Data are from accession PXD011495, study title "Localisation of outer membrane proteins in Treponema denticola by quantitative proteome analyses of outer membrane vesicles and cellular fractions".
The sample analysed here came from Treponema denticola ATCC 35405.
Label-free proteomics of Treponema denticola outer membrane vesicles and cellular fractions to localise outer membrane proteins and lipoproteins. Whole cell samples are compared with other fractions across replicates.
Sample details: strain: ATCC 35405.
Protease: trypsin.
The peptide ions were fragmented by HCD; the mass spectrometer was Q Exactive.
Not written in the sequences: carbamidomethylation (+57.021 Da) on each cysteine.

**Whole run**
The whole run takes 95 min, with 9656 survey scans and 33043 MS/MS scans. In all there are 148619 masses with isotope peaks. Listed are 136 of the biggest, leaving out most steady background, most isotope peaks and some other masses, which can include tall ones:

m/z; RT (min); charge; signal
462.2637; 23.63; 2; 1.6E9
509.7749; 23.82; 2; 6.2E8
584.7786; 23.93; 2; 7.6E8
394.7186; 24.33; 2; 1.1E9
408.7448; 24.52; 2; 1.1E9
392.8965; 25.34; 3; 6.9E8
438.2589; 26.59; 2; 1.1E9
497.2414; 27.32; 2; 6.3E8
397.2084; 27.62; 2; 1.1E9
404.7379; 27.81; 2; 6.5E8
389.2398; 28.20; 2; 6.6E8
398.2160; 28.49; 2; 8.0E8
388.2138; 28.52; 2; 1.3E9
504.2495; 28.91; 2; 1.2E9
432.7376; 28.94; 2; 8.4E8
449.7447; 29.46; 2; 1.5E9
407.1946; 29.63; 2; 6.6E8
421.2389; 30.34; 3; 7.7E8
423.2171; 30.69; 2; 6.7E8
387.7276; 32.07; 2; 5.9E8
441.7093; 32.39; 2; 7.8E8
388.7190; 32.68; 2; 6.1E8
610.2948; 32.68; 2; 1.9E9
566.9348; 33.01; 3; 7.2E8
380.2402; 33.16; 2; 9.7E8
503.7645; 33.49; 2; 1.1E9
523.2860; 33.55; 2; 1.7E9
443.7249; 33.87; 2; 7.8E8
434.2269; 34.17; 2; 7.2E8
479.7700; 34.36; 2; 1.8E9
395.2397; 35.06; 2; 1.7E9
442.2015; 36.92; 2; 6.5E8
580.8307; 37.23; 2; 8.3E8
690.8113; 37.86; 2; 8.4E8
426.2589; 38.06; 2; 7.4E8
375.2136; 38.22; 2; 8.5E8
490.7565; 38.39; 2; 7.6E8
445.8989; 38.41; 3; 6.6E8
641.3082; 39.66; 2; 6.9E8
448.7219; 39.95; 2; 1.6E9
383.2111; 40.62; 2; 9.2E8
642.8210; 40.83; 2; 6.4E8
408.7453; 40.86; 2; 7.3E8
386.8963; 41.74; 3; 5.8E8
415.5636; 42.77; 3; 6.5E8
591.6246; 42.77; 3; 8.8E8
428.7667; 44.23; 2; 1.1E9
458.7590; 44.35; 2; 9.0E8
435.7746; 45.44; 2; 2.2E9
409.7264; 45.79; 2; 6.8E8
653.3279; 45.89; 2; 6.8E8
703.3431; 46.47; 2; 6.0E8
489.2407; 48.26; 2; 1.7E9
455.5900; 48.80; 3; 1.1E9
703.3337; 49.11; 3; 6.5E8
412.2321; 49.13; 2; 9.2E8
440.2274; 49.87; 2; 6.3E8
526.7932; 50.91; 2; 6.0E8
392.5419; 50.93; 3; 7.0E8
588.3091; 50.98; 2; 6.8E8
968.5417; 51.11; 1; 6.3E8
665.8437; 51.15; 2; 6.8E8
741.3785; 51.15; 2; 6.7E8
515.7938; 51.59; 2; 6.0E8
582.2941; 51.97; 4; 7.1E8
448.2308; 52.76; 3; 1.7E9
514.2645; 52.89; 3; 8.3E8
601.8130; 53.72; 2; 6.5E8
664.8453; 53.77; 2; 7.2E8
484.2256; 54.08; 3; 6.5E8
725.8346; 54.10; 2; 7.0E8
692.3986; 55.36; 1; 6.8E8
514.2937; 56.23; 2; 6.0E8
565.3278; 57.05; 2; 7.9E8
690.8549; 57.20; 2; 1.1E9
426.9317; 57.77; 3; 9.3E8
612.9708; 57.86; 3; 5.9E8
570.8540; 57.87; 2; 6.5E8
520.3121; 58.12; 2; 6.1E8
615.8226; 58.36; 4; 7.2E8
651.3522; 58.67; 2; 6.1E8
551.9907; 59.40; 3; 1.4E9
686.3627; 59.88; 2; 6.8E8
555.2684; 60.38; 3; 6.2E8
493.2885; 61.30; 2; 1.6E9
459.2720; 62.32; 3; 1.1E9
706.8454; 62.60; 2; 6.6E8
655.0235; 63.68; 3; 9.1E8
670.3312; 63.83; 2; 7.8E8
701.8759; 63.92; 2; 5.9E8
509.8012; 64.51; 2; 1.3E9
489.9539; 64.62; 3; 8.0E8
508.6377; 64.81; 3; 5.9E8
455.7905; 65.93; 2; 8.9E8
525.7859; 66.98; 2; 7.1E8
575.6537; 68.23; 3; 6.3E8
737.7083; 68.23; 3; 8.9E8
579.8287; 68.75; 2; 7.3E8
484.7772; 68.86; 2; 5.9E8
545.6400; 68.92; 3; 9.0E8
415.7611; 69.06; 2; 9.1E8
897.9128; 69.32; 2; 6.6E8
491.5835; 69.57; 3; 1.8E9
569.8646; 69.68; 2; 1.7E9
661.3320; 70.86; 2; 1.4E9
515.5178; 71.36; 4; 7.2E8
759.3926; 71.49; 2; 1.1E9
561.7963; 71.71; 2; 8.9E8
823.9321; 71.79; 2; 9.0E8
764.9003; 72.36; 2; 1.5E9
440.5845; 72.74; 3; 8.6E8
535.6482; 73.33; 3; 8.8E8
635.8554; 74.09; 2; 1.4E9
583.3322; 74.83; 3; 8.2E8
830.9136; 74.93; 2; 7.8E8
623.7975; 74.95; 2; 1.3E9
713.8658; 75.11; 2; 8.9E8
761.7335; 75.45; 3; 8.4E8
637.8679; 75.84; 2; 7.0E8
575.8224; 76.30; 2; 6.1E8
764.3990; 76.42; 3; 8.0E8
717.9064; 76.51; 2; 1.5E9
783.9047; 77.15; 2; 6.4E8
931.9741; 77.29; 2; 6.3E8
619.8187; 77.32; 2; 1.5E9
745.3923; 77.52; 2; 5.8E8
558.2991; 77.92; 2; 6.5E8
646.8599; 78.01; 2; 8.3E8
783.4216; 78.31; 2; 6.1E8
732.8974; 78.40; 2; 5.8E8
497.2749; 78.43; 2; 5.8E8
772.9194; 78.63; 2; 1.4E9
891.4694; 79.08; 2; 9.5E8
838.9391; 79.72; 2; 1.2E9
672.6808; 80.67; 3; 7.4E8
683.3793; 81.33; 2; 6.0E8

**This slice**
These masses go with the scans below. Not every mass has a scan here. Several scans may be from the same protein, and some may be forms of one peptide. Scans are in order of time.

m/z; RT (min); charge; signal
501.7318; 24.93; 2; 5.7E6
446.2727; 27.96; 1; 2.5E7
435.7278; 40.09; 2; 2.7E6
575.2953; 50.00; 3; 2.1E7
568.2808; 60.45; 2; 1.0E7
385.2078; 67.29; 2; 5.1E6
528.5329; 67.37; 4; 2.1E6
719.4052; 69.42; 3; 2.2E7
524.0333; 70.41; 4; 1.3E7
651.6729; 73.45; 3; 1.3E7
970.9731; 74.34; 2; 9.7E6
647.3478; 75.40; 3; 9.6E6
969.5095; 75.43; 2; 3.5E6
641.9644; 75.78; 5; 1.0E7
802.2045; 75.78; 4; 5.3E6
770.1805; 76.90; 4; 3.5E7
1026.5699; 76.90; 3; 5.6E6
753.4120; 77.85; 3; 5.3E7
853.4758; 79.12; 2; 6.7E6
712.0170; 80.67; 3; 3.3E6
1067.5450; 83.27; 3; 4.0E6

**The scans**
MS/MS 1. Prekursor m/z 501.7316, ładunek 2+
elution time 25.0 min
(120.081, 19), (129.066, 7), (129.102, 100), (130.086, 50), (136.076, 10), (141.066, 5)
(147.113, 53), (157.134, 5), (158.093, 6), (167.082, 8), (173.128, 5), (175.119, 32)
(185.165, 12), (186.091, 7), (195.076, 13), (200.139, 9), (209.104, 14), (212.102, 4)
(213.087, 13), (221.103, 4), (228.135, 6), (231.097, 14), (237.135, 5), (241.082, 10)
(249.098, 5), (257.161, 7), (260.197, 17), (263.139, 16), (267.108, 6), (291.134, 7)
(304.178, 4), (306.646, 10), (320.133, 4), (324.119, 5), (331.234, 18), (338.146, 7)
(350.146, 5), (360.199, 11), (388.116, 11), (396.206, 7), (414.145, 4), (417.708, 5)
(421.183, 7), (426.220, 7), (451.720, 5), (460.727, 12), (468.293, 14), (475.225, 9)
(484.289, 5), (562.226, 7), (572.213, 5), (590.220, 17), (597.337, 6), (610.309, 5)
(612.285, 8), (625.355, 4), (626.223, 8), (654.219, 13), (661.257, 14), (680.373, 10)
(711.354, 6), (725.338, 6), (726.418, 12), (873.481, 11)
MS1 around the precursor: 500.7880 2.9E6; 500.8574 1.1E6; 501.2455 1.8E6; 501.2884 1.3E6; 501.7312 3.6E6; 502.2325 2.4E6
Proposed sequence: EEM[Oxidation]EHALK, confident
Protein: Ferritin (TDE_0449, Q73QJ4)
Peaks accounted for:
  147.113 y1
  260.197 y2
  331.234 y3
  468.293 y4
  597.337 y5
  129.102 y1-H2O
  130.086 y1-NH3
  680.373 y6-CH4SO
  241.082 b2-H2O
  388.116 b3-H2O
  654.219 b5-H2O
  231.097 a2
  320.133 EHA-H2O internal
  338.146 EHA internal
  414.145 M[Oxidation]EH internal

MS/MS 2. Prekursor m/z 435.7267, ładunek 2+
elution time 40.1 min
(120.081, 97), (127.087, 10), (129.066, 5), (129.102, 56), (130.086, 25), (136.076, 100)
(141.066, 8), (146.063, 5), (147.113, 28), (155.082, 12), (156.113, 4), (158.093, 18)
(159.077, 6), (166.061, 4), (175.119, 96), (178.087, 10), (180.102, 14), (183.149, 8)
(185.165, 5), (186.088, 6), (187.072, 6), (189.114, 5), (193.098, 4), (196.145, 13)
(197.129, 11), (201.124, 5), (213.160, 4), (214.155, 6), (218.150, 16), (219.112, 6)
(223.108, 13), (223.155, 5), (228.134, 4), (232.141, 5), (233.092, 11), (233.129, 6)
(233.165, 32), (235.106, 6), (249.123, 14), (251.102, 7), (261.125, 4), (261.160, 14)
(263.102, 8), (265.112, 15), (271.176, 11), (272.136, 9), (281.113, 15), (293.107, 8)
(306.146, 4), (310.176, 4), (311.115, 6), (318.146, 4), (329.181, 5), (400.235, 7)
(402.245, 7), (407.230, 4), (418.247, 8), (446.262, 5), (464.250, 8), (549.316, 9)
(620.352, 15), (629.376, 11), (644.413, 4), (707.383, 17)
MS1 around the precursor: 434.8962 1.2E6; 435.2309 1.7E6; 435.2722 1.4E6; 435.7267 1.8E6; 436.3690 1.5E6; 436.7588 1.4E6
Proposed sequence: YSAFINR, probable
Protein: Histidine kinase-related ATPase, putative (TDE_0032, Q73RQ3)
Peaks accounted for:
  175.119 y1
  402.245 y3
  549.316 y4
  620.352 y5
  707.383 y6
  251.102 b2
  158.093 y1-NH3
  272.136 y2-NH3
  233.092 b2-H2O
  223.108 a2
  141.066 SA-H2O internal
  159.077 SA internal
  219.112 AF internal
  228.134 IN internal
  233.165 FI-CO internal
  261.160 FI internal
  306.146 SAF internal
  120.081 Imm-F
  136.076 Imm-Y

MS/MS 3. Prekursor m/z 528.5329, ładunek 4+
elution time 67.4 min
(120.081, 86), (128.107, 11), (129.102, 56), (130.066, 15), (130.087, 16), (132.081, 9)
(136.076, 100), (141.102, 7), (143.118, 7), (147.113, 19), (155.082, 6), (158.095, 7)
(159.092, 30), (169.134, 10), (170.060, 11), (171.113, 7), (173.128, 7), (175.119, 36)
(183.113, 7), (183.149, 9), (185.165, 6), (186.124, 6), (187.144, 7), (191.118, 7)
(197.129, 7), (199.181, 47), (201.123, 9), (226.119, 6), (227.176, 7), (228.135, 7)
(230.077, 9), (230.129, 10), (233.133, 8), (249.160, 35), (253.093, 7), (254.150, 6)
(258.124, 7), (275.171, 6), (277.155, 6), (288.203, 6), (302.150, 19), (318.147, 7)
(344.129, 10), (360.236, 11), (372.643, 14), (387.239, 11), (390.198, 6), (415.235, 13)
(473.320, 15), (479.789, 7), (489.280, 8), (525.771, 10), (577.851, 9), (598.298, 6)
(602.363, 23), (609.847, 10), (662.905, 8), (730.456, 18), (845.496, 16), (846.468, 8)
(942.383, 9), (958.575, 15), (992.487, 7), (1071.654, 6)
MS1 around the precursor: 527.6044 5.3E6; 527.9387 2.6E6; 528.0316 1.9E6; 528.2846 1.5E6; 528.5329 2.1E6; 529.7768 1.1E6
Proposed sequence: YIDNNTGLM[Oxidation]ILDKELGKR via the M+2 peak, confident
Protein: Ferritin (TDE_0449, Q73QJ4)
Peaks accounted for:
  175.119 y1
  360.236 y3
  473.320 y4
  602.363 y5
  730.456 y6
  958.575 y8
  479.789 y8++
  1071.654 y9
  609.847 y10++
  277.155 b2
  158.095 y1-NH3
  577.851 y10-CH4SO++
  249.160 a2
  318.147 GLM[Oxidation] internal
  136.076 Imm-Y

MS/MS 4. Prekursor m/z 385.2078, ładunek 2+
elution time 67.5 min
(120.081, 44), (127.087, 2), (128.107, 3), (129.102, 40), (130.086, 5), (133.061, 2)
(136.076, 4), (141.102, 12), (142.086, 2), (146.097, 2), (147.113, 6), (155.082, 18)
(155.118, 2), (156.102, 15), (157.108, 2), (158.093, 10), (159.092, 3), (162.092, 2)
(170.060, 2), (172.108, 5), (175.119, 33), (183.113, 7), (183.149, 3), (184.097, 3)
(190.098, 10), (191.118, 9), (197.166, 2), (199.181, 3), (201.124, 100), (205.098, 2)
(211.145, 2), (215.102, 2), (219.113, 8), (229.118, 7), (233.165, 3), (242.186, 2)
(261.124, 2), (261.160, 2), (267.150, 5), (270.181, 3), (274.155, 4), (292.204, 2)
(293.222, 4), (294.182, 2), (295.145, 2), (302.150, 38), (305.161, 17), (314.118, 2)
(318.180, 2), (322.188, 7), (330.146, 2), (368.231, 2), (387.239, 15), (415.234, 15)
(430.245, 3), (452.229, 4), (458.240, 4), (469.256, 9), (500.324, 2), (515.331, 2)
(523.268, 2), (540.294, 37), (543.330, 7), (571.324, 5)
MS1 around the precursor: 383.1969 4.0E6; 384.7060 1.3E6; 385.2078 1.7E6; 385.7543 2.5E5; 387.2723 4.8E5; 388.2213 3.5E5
Proposed sequence: no confident match

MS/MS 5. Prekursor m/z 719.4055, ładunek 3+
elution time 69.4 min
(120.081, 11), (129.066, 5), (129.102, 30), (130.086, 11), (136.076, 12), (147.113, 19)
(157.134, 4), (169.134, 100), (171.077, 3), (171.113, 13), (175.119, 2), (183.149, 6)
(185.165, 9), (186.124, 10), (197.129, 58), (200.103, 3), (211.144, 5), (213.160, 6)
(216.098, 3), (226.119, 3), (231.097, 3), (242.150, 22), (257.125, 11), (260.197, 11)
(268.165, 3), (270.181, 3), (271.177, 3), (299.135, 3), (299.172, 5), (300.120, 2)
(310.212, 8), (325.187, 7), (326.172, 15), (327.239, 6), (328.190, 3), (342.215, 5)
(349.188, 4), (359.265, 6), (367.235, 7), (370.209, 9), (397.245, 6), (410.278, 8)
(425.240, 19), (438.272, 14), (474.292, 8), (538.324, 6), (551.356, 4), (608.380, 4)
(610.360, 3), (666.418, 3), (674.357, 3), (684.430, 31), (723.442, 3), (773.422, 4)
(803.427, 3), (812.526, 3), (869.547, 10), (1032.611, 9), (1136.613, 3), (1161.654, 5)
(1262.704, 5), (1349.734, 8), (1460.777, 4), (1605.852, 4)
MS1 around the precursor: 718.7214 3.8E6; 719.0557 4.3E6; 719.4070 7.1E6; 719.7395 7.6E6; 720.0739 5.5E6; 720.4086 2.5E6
Proposed sequence: PVLGAIGAQSTEYGKPIDVIK, confident
Protein: Ferritin (TDE_0449, Q73QJ4)
Peaks accounted for:
  147.113 y1
  260.197 y2
  359.265 y3
  474.292 y4
  684.430 y6
  812.526 y7
  869.547 y8
  1032.611 y9
  1161.654 y10
  1262.704 y11
  1349.734 y12
  1605.852 y15
  803.427 y15++
  197.129 b2
  310.212 b3
  367.235 b4
  438.272 b5
  551.356 b6
  608.380 b7
  129.102 y1-H2O
  130.086 y1-NH3
  666.418 y6-H2O
  1460.777 y13-NH3
  169.134 a2
  410.278 a5
  129.066 GA internal
  171.113 LG internal
  183.149 PI-CO internal
  185.165 VL-CO internal
  186.124 GK internal
  200.103 AQ internal
  211.144 PI internal
  213.160 VL internal
  216.098 QS internal
  231.097 TE internal
  242.150 LGA internal
  257.125 GAQ internal
  270.181 VLG internal
  299.172 GAIG internal
  326.172 PID internal
  328.190 IDV internal
  349.188 YGK internal
  370.209 IGAQ internal
  425.240 PIDV internal
  538.324 PIDVI internal
  136.076 Imm-Y

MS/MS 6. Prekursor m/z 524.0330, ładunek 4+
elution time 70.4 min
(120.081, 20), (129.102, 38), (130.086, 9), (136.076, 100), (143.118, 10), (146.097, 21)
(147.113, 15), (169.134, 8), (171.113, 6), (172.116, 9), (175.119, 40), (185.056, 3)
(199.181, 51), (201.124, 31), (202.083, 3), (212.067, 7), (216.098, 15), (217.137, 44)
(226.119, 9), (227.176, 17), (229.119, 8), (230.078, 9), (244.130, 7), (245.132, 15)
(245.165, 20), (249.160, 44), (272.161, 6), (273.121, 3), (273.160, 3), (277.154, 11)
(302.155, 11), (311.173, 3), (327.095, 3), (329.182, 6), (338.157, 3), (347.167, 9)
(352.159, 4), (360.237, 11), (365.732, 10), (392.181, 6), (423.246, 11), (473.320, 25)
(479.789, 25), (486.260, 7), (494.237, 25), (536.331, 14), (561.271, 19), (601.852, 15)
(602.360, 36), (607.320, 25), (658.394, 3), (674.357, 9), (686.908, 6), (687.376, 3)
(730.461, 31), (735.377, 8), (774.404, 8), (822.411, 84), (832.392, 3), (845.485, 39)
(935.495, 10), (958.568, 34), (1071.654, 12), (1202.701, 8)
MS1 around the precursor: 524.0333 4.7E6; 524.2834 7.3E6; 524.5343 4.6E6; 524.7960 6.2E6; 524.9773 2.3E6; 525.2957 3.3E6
Proposed sequence: YIDNNTGLMILDKELGKR, confident
Protein: Ferritin (TDE_0449, Q73QJ4)
Peaks accounted for:
  175.119 y1
  360.237 y3
  473.320 y4
  602.360 y5
  730.461 y6
  365.732 y6++
  845.485 y7
  423.246 y7++
  958.568 y8
  479.789 y8++
  1071.654 y9
  536.331 y9++
  1202.701 y10
  601.852 y10++
  658.394 y11++
  686.908 y12++
  277.154 b2
  392.181 b3
  249.160 a2
  143.118 GL-CO internal
  171.113 GL internal
  201.124 ID-CO internal
  202.083 DN-CO internal
  216.098 NT internal
  217.137 LM-CO internal
  229.119 ID internal
  230.078 DN internal
  244.130 DK internal
  245.132 LM internal
  272.161 TGL internal
  273.121 NTG internal
  302.155 GLM internal
  486.260 LDKE internal
  136.076 Imm-Y
Probably mixed in: LLSQLFGDR, charge 2, m/z 524.79; its peaks: b2 227.176, y3 347.167, y4 494.237, y5 607.320, y6 735.377, y7 822.411, y8 935.495

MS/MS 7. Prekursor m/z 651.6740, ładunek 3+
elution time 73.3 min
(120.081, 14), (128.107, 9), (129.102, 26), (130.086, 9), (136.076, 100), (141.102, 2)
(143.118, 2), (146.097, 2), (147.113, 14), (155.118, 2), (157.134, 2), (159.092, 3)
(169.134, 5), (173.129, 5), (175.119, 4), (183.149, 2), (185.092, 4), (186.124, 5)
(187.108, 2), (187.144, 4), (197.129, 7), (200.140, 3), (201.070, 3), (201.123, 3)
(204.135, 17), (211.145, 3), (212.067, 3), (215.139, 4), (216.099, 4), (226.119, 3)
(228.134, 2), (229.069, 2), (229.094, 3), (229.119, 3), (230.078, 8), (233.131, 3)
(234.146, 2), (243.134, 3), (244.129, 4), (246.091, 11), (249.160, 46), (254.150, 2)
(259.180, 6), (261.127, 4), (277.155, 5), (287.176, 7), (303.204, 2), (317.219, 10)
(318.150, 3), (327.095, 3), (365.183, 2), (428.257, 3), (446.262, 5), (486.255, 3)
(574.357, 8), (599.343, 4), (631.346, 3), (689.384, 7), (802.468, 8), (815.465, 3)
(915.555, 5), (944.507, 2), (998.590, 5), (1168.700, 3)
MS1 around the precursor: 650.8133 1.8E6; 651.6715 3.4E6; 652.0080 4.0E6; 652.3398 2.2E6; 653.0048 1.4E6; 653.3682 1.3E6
Proposed sequence: YIDNNTGLM[Oxidation]ILDKELGK, confident
Protein: Ferritin (TDE_0449, Q73QJ4)
Peaks accounted for:
  147.113 y1
  204.135 y2
  317.219 y3
  446.262 y4
  574.357 y5
  689.384 y6
  802.468 y7
  915.555 y8
  277.155 b2
  129.102 y1-H2O
  130.086 y1-NH3
  186.124 y2-H2O
  187.108 y2-NH3
  998.590 y9-CH4SO
  1168.700 y11-CH4SO
  249.160 a2
  201.123 ID-CO internal
  215.139 EL-CO internal
  216.099 NT internal
  229.094 NN internal
  229.119 ID internal
  230.078 DN internal
  233.131 LM[Oxidation]-CO internal
  243.134 EL internal
  244.129 DK internal
  261.127 LM[Oxidation] internal
  318.150 GLM[Oxidation] internal
  486.255 LDKE internal
  136.076 Imm-Y

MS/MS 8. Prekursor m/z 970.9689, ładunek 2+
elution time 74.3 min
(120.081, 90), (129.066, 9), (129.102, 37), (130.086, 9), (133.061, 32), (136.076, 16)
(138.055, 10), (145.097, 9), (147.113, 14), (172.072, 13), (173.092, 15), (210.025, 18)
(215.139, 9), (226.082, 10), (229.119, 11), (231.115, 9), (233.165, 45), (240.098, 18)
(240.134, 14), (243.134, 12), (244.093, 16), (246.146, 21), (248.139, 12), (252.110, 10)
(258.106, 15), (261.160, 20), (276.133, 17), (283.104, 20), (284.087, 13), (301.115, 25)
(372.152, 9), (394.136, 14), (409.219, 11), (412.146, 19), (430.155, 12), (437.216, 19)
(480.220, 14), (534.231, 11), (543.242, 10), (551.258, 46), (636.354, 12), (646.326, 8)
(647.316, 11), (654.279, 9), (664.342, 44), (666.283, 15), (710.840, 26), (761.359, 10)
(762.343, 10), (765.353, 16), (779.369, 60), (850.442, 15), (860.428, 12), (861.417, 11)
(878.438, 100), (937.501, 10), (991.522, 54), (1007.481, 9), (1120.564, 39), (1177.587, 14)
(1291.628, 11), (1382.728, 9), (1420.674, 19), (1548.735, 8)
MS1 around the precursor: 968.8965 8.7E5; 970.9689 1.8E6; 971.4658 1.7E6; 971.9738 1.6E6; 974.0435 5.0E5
Proposed sequence: no peptide assigned

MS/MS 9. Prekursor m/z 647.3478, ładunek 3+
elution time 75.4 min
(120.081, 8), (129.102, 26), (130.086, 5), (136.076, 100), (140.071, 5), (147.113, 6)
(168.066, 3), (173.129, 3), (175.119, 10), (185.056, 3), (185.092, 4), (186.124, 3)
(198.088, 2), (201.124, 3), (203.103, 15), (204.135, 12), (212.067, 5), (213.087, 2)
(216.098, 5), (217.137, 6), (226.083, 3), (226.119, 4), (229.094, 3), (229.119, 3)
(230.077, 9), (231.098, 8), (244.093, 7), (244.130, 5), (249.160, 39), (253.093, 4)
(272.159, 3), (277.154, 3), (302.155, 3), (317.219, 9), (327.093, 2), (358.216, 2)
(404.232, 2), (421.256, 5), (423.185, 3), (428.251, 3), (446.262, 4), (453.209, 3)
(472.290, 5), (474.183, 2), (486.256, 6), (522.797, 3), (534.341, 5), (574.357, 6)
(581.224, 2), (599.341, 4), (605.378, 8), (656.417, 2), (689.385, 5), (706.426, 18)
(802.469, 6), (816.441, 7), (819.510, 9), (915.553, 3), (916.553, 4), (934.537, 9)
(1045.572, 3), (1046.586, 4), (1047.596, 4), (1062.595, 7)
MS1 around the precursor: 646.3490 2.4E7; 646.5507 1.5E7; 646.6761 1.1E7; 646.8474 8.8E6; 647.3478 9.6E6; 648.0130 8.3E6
Proposed sequence: YIDNNTGLMILDKELGK via the M+3 peak, probable
Protein: Ferritin (TDE_0449, Q73QJ4)
Peaks accounted for:
  147.113 y1
  204.135 y2
  317.219 y3
  446.262 y4
  574.357 y5
  689.385 y6
  802.469 y7
  915.553 y8
  1046.586 y9
  277.154 b2
  129.102 y1-H2O
  130.086 y1-NH3
  186.124 y2-H2O
  428.251 y4-H2O
  249.160 a2
  198.088 NT-H2O internal
  201.124 ID-CO internal
  216.098 NT internal
  229.094 NN internal
  229.119 ID internal
  230.077 DN internal
  244.130 DK internal
  272.159 TGL internal
  302.155 GLM internal
  358.216 LMI internal
  486.256 LDKE internal
  136.076 Imm-Y
  916.553 y8 isotope
  1047.596 y9 isotope

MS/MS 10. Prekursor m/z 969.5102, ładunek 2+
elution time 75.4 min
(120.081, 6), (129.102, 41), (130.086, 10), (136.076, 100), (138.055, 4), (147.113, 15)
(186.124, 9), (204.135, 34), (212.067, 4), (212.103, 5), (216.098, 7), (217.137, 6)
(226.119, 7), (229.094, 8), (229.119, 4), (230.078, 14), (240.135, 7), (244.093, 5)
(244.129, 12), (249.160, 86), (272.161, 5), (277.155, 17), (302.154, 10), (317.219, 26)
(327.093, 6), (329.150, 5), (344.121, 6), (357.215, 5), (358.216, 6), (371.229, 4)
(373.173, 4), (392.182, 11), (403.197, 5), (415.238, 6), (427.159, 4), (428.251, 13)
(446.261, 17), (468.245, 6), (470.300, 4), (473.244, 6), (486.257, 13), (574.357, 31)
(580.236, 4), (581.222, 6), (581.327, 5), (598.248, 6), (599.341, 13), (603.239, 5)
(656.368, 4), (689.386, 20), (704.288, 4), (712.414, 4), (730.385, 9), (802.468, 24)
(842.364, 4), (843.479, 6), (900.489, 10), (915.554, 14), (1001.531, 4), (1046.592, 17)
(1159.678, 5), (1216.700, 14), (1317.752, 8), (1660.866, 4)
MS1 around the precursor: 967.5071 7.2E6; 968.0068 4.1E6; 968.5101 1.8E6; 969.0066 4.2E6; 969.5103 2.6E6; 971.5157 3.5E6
Proposed sequence: YIDNNTGLMILDKELGK via the M+1 peak, confident
Protein: Ferritin (TDE_0449, Q73QJ4)
Peaks accounted for:
  147.113 y1
  204.135 y2
  317.219 y3
  446.261 y4
  574.357 y5
  689.386 y6
  802.468 y7
  915.554 y8
  1046.592 y9
  1159.678 y10
  1216.700 y11
  1317.752 y12
  1660.866 y15
  277.155 b2
  392.182 b3
  129.102 y1-H2O
  130.086 y1-NH3
  186.124 y2-H2O
  428.251 y4-H2O
  603.239 b5-NH3
  704.288 b6-NH3
  249.160 a2
  216.098 NT internal
  229.094 NN internal
  229.119 ID internal
  230.078 DN internal
  244.129 DK internal
  272.161 TGL internal
  302.154 GLM internal
  344.121 DNN internal
  357.215 LDK internal
  358.216 LMI internal
  371.229 KEL internal
  373.173 DKE internal
  415.238 GLMI internal
  470.300 ILDK internal
  473.244 MILD internal
  486.257 LDKE internal
  136.076 Imm-Y

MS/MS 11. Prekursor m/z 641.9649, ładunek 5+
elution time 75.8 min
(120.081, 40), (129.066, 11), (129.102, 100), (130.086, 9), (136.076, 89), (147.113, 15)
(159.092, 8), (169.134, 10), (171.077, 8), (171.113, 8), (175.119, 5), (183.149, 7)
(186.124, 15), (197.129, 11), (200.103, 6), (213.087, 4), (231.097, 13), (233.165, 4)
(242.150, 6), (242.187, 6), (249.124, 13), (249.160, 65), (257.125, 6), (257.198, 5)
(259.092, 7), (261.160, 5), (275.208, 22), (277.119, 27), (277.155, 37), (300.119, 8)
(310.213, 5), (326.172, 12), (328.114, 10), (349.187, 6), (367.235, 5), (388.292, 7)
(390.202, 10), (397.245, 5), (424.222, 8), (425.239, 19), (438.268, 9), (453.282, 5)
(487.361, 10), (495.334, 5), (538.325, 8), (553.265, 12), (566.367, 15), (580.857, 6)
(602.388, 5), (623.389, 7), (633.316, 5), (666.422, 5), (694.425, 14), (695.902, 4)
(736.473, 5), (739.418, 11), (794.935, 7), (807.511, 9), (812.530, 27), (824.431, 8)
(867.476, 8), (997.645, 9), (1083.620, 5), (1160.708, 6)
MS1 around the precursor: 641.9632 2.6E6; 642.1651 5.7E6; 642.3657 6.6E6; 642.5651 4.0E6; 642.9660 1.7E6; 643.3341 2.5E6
Proposed sequence: YLFEIGAKPVLGAIGAQSTEYGKPIDVIKK, probable
Protein: Ferritin (TDE_0449, Q73QJ4)
Peaks accounted for:
  147.113 y1
  275.208 y2
  388.292 y3
  487.361 y4
  602.388 y5
  812.530 y7
  997.645 y9
  1160.708 y10
  580.857 y10++
  695.902 y12++
  739.418 y13++
  867.476 y16++
  277.155 b2
  424.222 b3
  553.265 b4
  129.102 y1-H2O
  130.086 y1-NH3
  257.198 y2-H2O
  794.935 y14-NH3++
  249.160 a2
  129.066 GA internal
  169.134 PV-CO internal
  171.113 IG internal
  186.124 GK internal
  197.129 PV internal
  200.103 AQ internal
  213.087 TE-H2O internal
  231.097 TE internal
  233.165 LF-CO internal
  242.150 IGA internal
  242.187 IK internal
  249.124 FE-CO internal
  257.125 GAQ internal
  261.160 LF internal
  277.119 FE internal
  310.213 PVL internal
  326.172 PID internal
  349.187 YGK internal
  367.235 PVLG internal
  390.202 LFE internal
  425.239 PIDV internal
  538.325 PIDVI internal
  666.422 PIDVIK internal
  120.081 Imm-F
  136.076 Imm-Y

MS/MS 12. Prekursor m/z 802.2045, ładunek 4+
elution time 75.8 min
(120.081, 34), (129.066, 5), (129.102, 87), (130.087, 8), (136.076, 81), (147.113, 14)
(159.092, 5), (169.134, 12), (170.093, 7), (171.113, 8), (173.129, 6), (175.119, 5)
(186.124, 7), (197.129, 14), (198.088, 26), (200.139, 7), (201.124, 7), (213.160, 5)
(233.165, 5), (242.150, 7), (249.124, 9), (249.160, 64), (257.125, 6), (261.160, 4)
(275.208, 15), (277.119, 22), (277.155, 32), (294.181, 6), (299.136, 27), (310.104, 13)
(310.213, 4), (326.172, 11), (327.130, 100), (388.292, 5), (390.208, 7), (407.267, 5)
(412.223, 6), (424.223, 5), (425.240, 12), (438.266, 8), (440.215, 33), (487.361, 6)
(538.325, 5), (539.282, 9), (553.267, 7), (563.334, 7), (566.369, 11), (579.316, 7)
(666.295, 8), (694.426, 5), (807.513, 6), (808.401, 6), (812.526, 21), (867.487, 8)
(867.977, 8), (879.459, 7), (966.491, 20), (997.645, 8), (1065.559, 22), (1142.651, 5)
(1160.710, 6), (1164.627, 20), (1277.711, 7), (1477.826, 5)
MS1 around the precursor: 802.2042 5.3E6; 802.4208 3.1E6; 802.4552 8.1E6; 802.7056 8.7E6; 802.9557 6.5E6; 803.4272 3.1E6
The same neutral mass as scan 11, at another charge and at about the same time. Shared peaks include scan 11's b4, y1, y2, y3, y4, y7, y9 and y10.
Proposed sequence: YLFEIGAKPVLGAIGAQSTEYGKPIDVIKK, probable
Protein: Ferritin (TDE_0449, Q73QJ4)
Peaks accounted for:
  147.113 y1
  275.208 y2
  388.292 y3
  487.361 y4
  812.526 y7
  997.645 y9
  1160.710 y10
  1477.826 y13
  1142.651 y22++
  277.155 b2
  424.223 b3
  553.267 b4
  129.102 y1-H2O
  130.087 y1-NH3
  249.160 a2
  242.150 IGA internal
  257.125 GAQ internal
  310.213 PVL internal
  326.172 PID internal
  425.240 PIDV internal
  538.325 PIDVI internal
  120.081 Imm-F
  136.076 Imm-Y

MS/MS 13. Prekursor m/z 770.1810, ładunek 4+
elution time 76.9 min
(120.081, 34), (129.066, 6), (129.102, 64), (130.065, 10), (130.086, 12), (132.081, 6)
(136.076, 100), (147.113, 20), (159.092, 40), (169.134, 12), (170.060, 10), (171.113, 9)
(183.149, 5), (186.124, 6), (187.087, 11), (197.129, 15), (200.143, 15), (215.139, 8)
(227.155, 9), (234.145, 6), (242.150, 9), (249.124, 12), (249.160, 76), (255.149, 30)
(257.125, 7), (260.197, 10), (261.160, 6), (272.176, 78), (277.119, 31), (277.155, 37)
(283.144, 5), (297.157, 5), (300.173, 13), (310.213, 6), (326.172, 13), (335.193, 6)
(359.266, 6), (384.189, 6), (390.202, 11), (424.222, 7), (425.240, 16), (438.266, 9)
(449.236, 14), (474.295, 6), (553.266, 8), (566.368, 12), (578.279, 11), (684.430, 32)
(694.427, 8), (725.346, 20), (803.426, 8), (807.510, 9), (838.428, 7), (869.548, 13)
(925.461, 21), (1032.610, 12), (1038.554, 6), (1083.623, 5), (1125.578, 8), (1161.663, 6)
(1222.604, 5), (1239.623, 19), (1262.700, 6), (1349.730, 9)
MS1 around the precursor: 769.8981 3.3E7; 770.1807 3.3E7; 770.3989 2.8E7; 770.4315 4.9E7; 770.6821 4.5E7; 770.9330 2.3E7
Against scan 11, the neutral mass is about 128.09 Da lighter. Shared peaks include that scan's b2, b3, b4 and y1. Moved by the same mass: scan 11's y3 to 260.197 (y2 here), y4 to 359.266 (y3 here), y5 to 474.295 (y4 here), y7 to 684.430 (y6 here), y9 to 869.548 (y8 here).
Proposed sequence: YLFEIGAKPVLGAIGAQSTEYGKPIDVIK, confident
Protein: Ferritin (TDE_0449, Q73QJ4)
Peaks accounted for:
  147.113 y1
  260.197 y2
  359.266 y3
  474.295 y4
  684.430 y6
  869.548 y8
  1032.610 y9
  1161.663 y10
  1262.700 y11
  1349.730 y12
  803.426 y15++
  277.155 b2
  424.222 b3
  553.266 b4
  129.102 y1-H2O
  130.086 y1-NH3
  249.160 a2
  242.150 IGA internal
  257.125 GAQ internal
  310.213 PVL internal
  326.172 PID internal
  390.202 LFE internal
  425.240 PIDV internal
  120.081 Imm-F
  136.076 Imm-Y

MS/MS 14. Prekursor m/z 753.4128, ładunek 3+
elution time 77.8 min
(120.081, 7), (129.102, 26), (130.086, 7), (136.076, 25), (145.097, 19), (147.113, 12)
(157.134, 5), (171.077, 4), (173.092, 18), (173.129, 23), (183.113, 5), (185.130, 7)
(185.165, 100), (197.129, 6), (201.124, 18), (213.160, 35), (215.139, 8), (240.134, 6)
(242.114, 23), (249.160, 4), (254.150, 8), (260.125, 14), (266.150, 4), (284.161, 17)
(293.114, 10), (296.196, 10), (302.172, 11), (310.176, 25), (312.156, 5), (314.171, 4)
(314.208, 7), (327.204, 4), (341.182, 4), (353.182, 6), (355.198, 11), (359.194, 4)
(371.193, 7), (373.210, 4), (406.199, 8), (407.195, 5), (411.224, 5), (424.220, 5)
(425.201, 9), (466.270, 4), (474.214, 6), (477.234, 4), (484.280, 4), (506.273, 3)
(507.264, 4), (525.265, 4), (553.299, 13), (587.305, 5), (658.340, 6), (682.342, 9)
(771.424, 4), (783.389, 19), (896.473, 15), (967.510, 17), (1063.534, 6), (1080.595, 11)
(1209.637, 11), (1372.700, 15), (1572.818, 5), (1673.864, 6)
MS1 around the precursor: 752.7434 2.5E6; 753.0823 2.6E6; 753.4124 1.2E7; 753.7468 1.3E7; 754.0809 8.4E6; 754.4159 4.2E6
Proposed sequence: LVTASITSLYELALTEKDYK, confident
Protein: Ferritin (TDE_0449, Q73QJ4)
Peaks accounted for:
  147.113 y1
  310.176 y2
  425.201 y3
  553.299 y4
  682.342 y5
  783.389 y6
  896.473 y7
  967.510 y8
  1080.595 y9
  1209.637 y10
  1372.700 y11
  1572.818 y13
  1673.864 y14
  213.160 b2
  314.208 b3
  129.102 y1-H2O
  130.086 y1-NH3
  407.195 y3-H2O
  296.196 b3-H2O
  185.165 a2
  145.097 TA-CO internal
  157.134 LA-CO internal
  173.092 TA internal
  173.129 VT-CO internal
  183.113 VT-H2O internal
  185.130 LA internal
  197.129 IT-H2O internal
  201.124 VT internal
  215.139 IT internal
  242.114 TAS-H2O internal
  260.125 TAS internal
  284.161 SIT-H2O internal
  293.114 YE internal
  302.172 SIT internal
  314.171 ELA internal
  341.182 TEK-H2O internal
  359.194 TEK internal
  373.210 TASI internal
  406.199 LYE internal
  477.234 YELA internal
  136.076 Imm-Y

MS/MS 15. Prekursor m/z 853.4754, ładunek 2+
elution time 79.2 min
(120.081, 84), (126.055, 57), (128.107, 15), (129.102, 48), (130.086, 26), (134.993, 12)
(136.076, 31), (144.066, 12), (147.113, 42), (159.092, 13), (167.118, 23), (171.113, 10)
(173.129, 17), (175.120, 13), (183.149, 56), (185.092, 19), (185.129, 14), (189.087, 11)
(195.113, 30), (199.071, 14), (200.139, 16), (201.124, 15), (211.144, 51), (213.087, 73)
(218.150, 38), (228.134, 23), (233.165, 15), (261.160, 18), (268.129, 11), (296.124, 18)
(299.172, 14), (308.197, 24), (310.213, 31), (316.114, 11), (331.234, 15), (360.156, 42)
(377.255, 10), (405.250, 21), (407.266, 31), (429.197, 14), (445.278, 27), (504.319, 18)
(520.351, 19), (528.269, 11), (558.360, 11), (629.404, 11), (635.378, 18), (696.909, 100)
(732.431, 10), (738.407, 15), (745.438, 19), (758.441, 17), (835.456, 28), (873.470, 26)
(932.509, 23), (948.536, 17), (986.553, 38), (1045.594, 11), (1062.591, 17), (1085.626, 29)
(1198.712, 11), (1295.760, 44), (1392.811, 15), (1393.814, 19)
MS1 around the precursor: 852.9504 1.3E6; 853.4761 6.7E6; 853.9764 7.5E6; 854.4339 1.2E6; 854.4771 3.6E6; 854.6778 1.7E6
Proposed sequence: DTPPPIVIDEAINLAK, confident
Protein: Transcription antitermination protein NusB (nusB, Q73M53)
Peaks accounted for:
  147.113 y1
  218.150 y2
  331.234 y3
  445.278 y4
  558.360 y5
  629.404 y6
  758.441 y7
  873.470 y8
  986.553 y9
  1085.626 y10
  1198.712 y11
  1295.760 y12
  1392.811 y13
  696.909 y13++
  745.438 y14++
  129.102 y1-H2O
  130.086 y1-NH3
  200.139 y2-H2O
  201.124 y2-NH3
  199.071 b2-H2O
  296.124 b3-H2O
  189.087 a2
  299.172 AIN internal
  308.197 PPI internal
  310.213 PIV internal
  316.114 DEA internal
  405.250 PPPI internal
  407.266 PPIV internal
  429.197 IDEA internal
  504.319 PPPIV internal
  520.351 PPIVI internal
  635.378 PPIVID internal
  1393.814 y13 isotope

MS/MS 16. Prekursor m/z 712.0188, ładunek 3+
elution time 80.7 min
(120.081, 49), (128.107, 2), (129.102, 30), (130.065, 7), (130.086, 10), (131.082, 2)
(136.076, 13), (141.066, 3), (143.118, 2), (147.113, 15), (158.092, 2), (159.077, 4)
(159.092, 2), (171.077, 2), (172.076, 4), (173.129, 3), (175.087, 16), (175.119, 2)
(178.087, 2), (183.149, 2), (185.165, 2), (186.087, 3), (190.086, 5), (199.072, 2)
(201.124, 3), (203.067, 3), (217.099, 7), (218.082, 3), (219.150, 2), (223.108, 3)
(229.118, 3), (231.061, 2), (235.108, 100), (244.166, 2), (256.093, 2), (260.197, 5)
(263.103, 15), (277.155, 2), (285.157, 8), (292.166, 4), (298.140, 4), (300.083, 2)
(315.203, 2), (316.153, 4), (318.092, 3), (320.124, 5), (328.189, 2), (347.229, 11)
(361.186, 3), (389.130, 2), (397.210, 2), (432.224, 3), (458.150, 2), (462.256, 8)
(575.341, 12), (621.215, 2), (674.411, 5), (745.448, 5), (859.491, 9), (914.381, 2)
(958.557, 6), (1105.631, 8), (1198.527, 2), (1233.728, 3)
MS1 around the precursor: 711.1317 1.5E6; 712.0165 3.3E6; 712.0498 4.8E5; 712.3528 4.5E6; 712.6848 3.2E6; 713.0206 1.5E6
Proposed sequence: DFGTDDSYKFVNAVLDSIK, confident
Protein: Transcription antitermination protein NusB (nusB, Q73M53)
Peaks accounted for:
  147.113 y1
  260.197 y2
  347.229 y3
  462.256 y4
  575.341 y5
  674.411 y6
  745.448 y7
  859.491 y8
  958.557 y9
  1105.631 y10
  1233.728 y11
  263.103 b2
  320.124 b3
  129.102 y1-H2O
  130.086 y1-NH3
  235.108 a2
  131.082 GT-CO internal
  141.066 GT-H2O internal
  158.092 NA-CO internal
  159.077 GT internal
  173.129 SI-CO internal
  186.087 NA internal
  201.124 SI internal
  203.067 DS internal
  229.118 LD internal
  231.061 DD internal
  285.157 VNA internal
  292.166 YK internal
  298.140 LDS-H2O internal
  300.083 DDS-H2O internal
  316.153 LDS internal
  318.092 DDS internal
  328.189 VLD internal
  361.186 FVN internal
  389.130 GTDD internal
  432.224 FVNA internal
  120.081 Imm-F
  136.076 Imm-Y

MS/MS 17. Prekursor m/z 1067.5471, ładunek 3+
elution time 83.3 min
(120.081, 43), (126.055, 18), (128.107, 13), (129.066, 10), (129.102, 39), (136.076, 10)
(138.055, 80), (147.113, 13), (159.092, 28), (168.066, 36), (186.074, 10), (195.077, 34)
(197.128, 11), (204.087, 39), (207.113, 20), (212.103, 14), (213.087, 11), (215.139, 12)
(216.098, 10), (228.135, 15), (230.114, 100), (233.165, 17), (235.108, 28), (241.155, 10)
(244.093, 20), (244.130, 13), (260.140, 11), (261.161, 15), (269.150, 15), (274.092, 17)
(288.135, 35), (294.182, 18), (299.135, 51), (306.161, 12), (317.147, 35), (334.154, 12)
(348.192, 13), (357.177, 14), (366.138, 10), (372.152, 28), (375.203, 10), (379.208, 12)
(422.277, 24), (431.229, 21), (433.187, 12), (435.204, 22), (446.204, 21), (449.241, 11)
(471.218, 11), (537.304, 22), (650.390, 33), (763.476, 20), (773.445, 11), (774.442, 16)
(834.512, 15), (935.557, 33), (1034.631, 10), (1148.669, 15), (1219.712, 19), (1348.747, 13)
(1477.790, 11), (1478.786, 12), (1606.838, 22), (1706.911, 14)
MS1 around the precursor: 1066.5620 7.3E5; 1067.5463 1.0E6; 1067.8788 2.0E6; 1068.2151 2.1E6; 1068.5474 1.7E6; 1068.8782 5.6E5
Proposed sequence: TQSFLTWFINEQVEEEANVTAILDKFK, confident
Protein: Ferritin (TDE_0449, Q73QJ4)
Peaks accounted for:
  147.113 y1
  294.182 y2
  422.277 y3
  537.304 y4
  650.390 y5
  763.476 y6
  834.512 y7
  935.557 y8
  1034.631 y9
  1148.669 y10
  1219.712 y11
  1348.747 y12
  1477.790 y13
  1606.838 y14
  230.114 b2
  317.147 b3
  129.102 y1-H2O
  212.103 b2-H2O
  213.087 b2-NH3
  299.135 b3-H2O
  446.204 b4-H2O
  197.128 LT-H2O internal
  207.113 SF-CO internal
  215.139 LT internal
  216.098 QS internal
  228.135 IN internal
  233.165 FL-CO internal
  235.108 SF internal
  244.093 NE internal
  244.130 DK internal
  260.140 TW-CO internal
  261.161 FL internal
  288.135 TW internal
  306.161 WF-CO internal
  334.154 WF internal
  348.192 SFL internal
  357.177 INE internal
  372.152 NEQ internal
  375.203 FIN internal
  435.204 TWF internal
  449.241 SFLT internal
  471.218 NEQV internal
  120.081 Imm-F
  159.092 Imm-W
  1478.786 y13 isotope

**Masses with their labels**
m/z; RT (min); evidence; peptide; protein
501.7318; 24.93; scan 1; EEM[Oxidation]EHALK; Ferritin (Q73QJ4)
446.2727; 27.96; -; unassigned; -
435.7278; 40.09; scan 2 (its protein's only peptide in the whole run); YSAFINR; Histidine kinase-related ATPase, putative (Q73RQ3) (rests on one peptide)
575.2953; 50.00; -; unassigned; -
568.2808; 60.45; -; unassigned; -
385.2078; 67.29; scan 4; unassigned; -
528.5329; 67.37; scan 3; YIDNNTGLM[Oxidation]ILDKELGKR via the M+2 peak; Ferritin (Q73QJ4)
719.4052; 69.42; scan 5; PVLGAIGAQSTEYGKPIDVIK; Ferritin (Q73QJ4)
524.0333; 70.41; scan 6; YIDNNTGLMILDKELGKR; Ferritin (Q73QJ4)
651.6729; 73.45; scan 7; YIDNNTGLM[Oxidation]ILDKELGK; Ferritin (Q73QJ4)
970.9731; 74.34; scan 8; unassigned; -
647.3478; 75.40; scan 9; YIDNNTGLMILDKELGK via the M+3 peak; Ferritin (Q73QJ4)
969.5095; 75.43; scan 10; YIDNNTGLMILDKELGK via the M+1 peak; Ferritin (Q73QJ4)
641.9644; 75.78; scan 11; YLFEIGAKPVLGAIGAQSTEYGKPIDVIKK; Ferritin (Q73QJ4)
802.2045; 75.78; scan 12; YLFEIGAKPVLGAIGAQSTEYGKPIDVIKK; Ferritin (Q73QJ4)
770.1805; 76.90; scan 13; YLFEIGAKPVLGAIGAQSTEYGKPIDVIK; Ferritin (Q73QJ4)
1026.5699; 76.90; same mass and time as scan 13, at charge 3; YLFEIGAKPVLGAIGAQSTEYGKPIDVIK; Ferritin (Q73QJ4)
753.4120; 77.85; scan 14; LVTASITSLYELALTEKDYK; Ferritin (Q73QJ4)
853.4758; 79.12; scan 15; DTPPPIVIDEAINLAK; nusB
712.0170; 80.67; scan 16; DFGTDDSYKFVNAVLDSIK; nusB
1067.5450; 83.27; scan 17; TQSFLTWFINEQVEEEANVTAILDKFK; Ferritin (Q73QJ4)

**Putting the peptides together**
- Scans 1, 3, 5, 6, 7, 9, 10, 11, 12, 13, 14 and 17: 8 peptides of Ferritin (TDE_0449, Q73QJ4). These scans cover residues 48-55, 59-88 and 95-159 of its 160 residues.
- Scans 15 and 16: 2 peptides of Transcription antitermination protein NusB (nusB, Q73M53). These scans cover residues 99-133 of its 136 residues.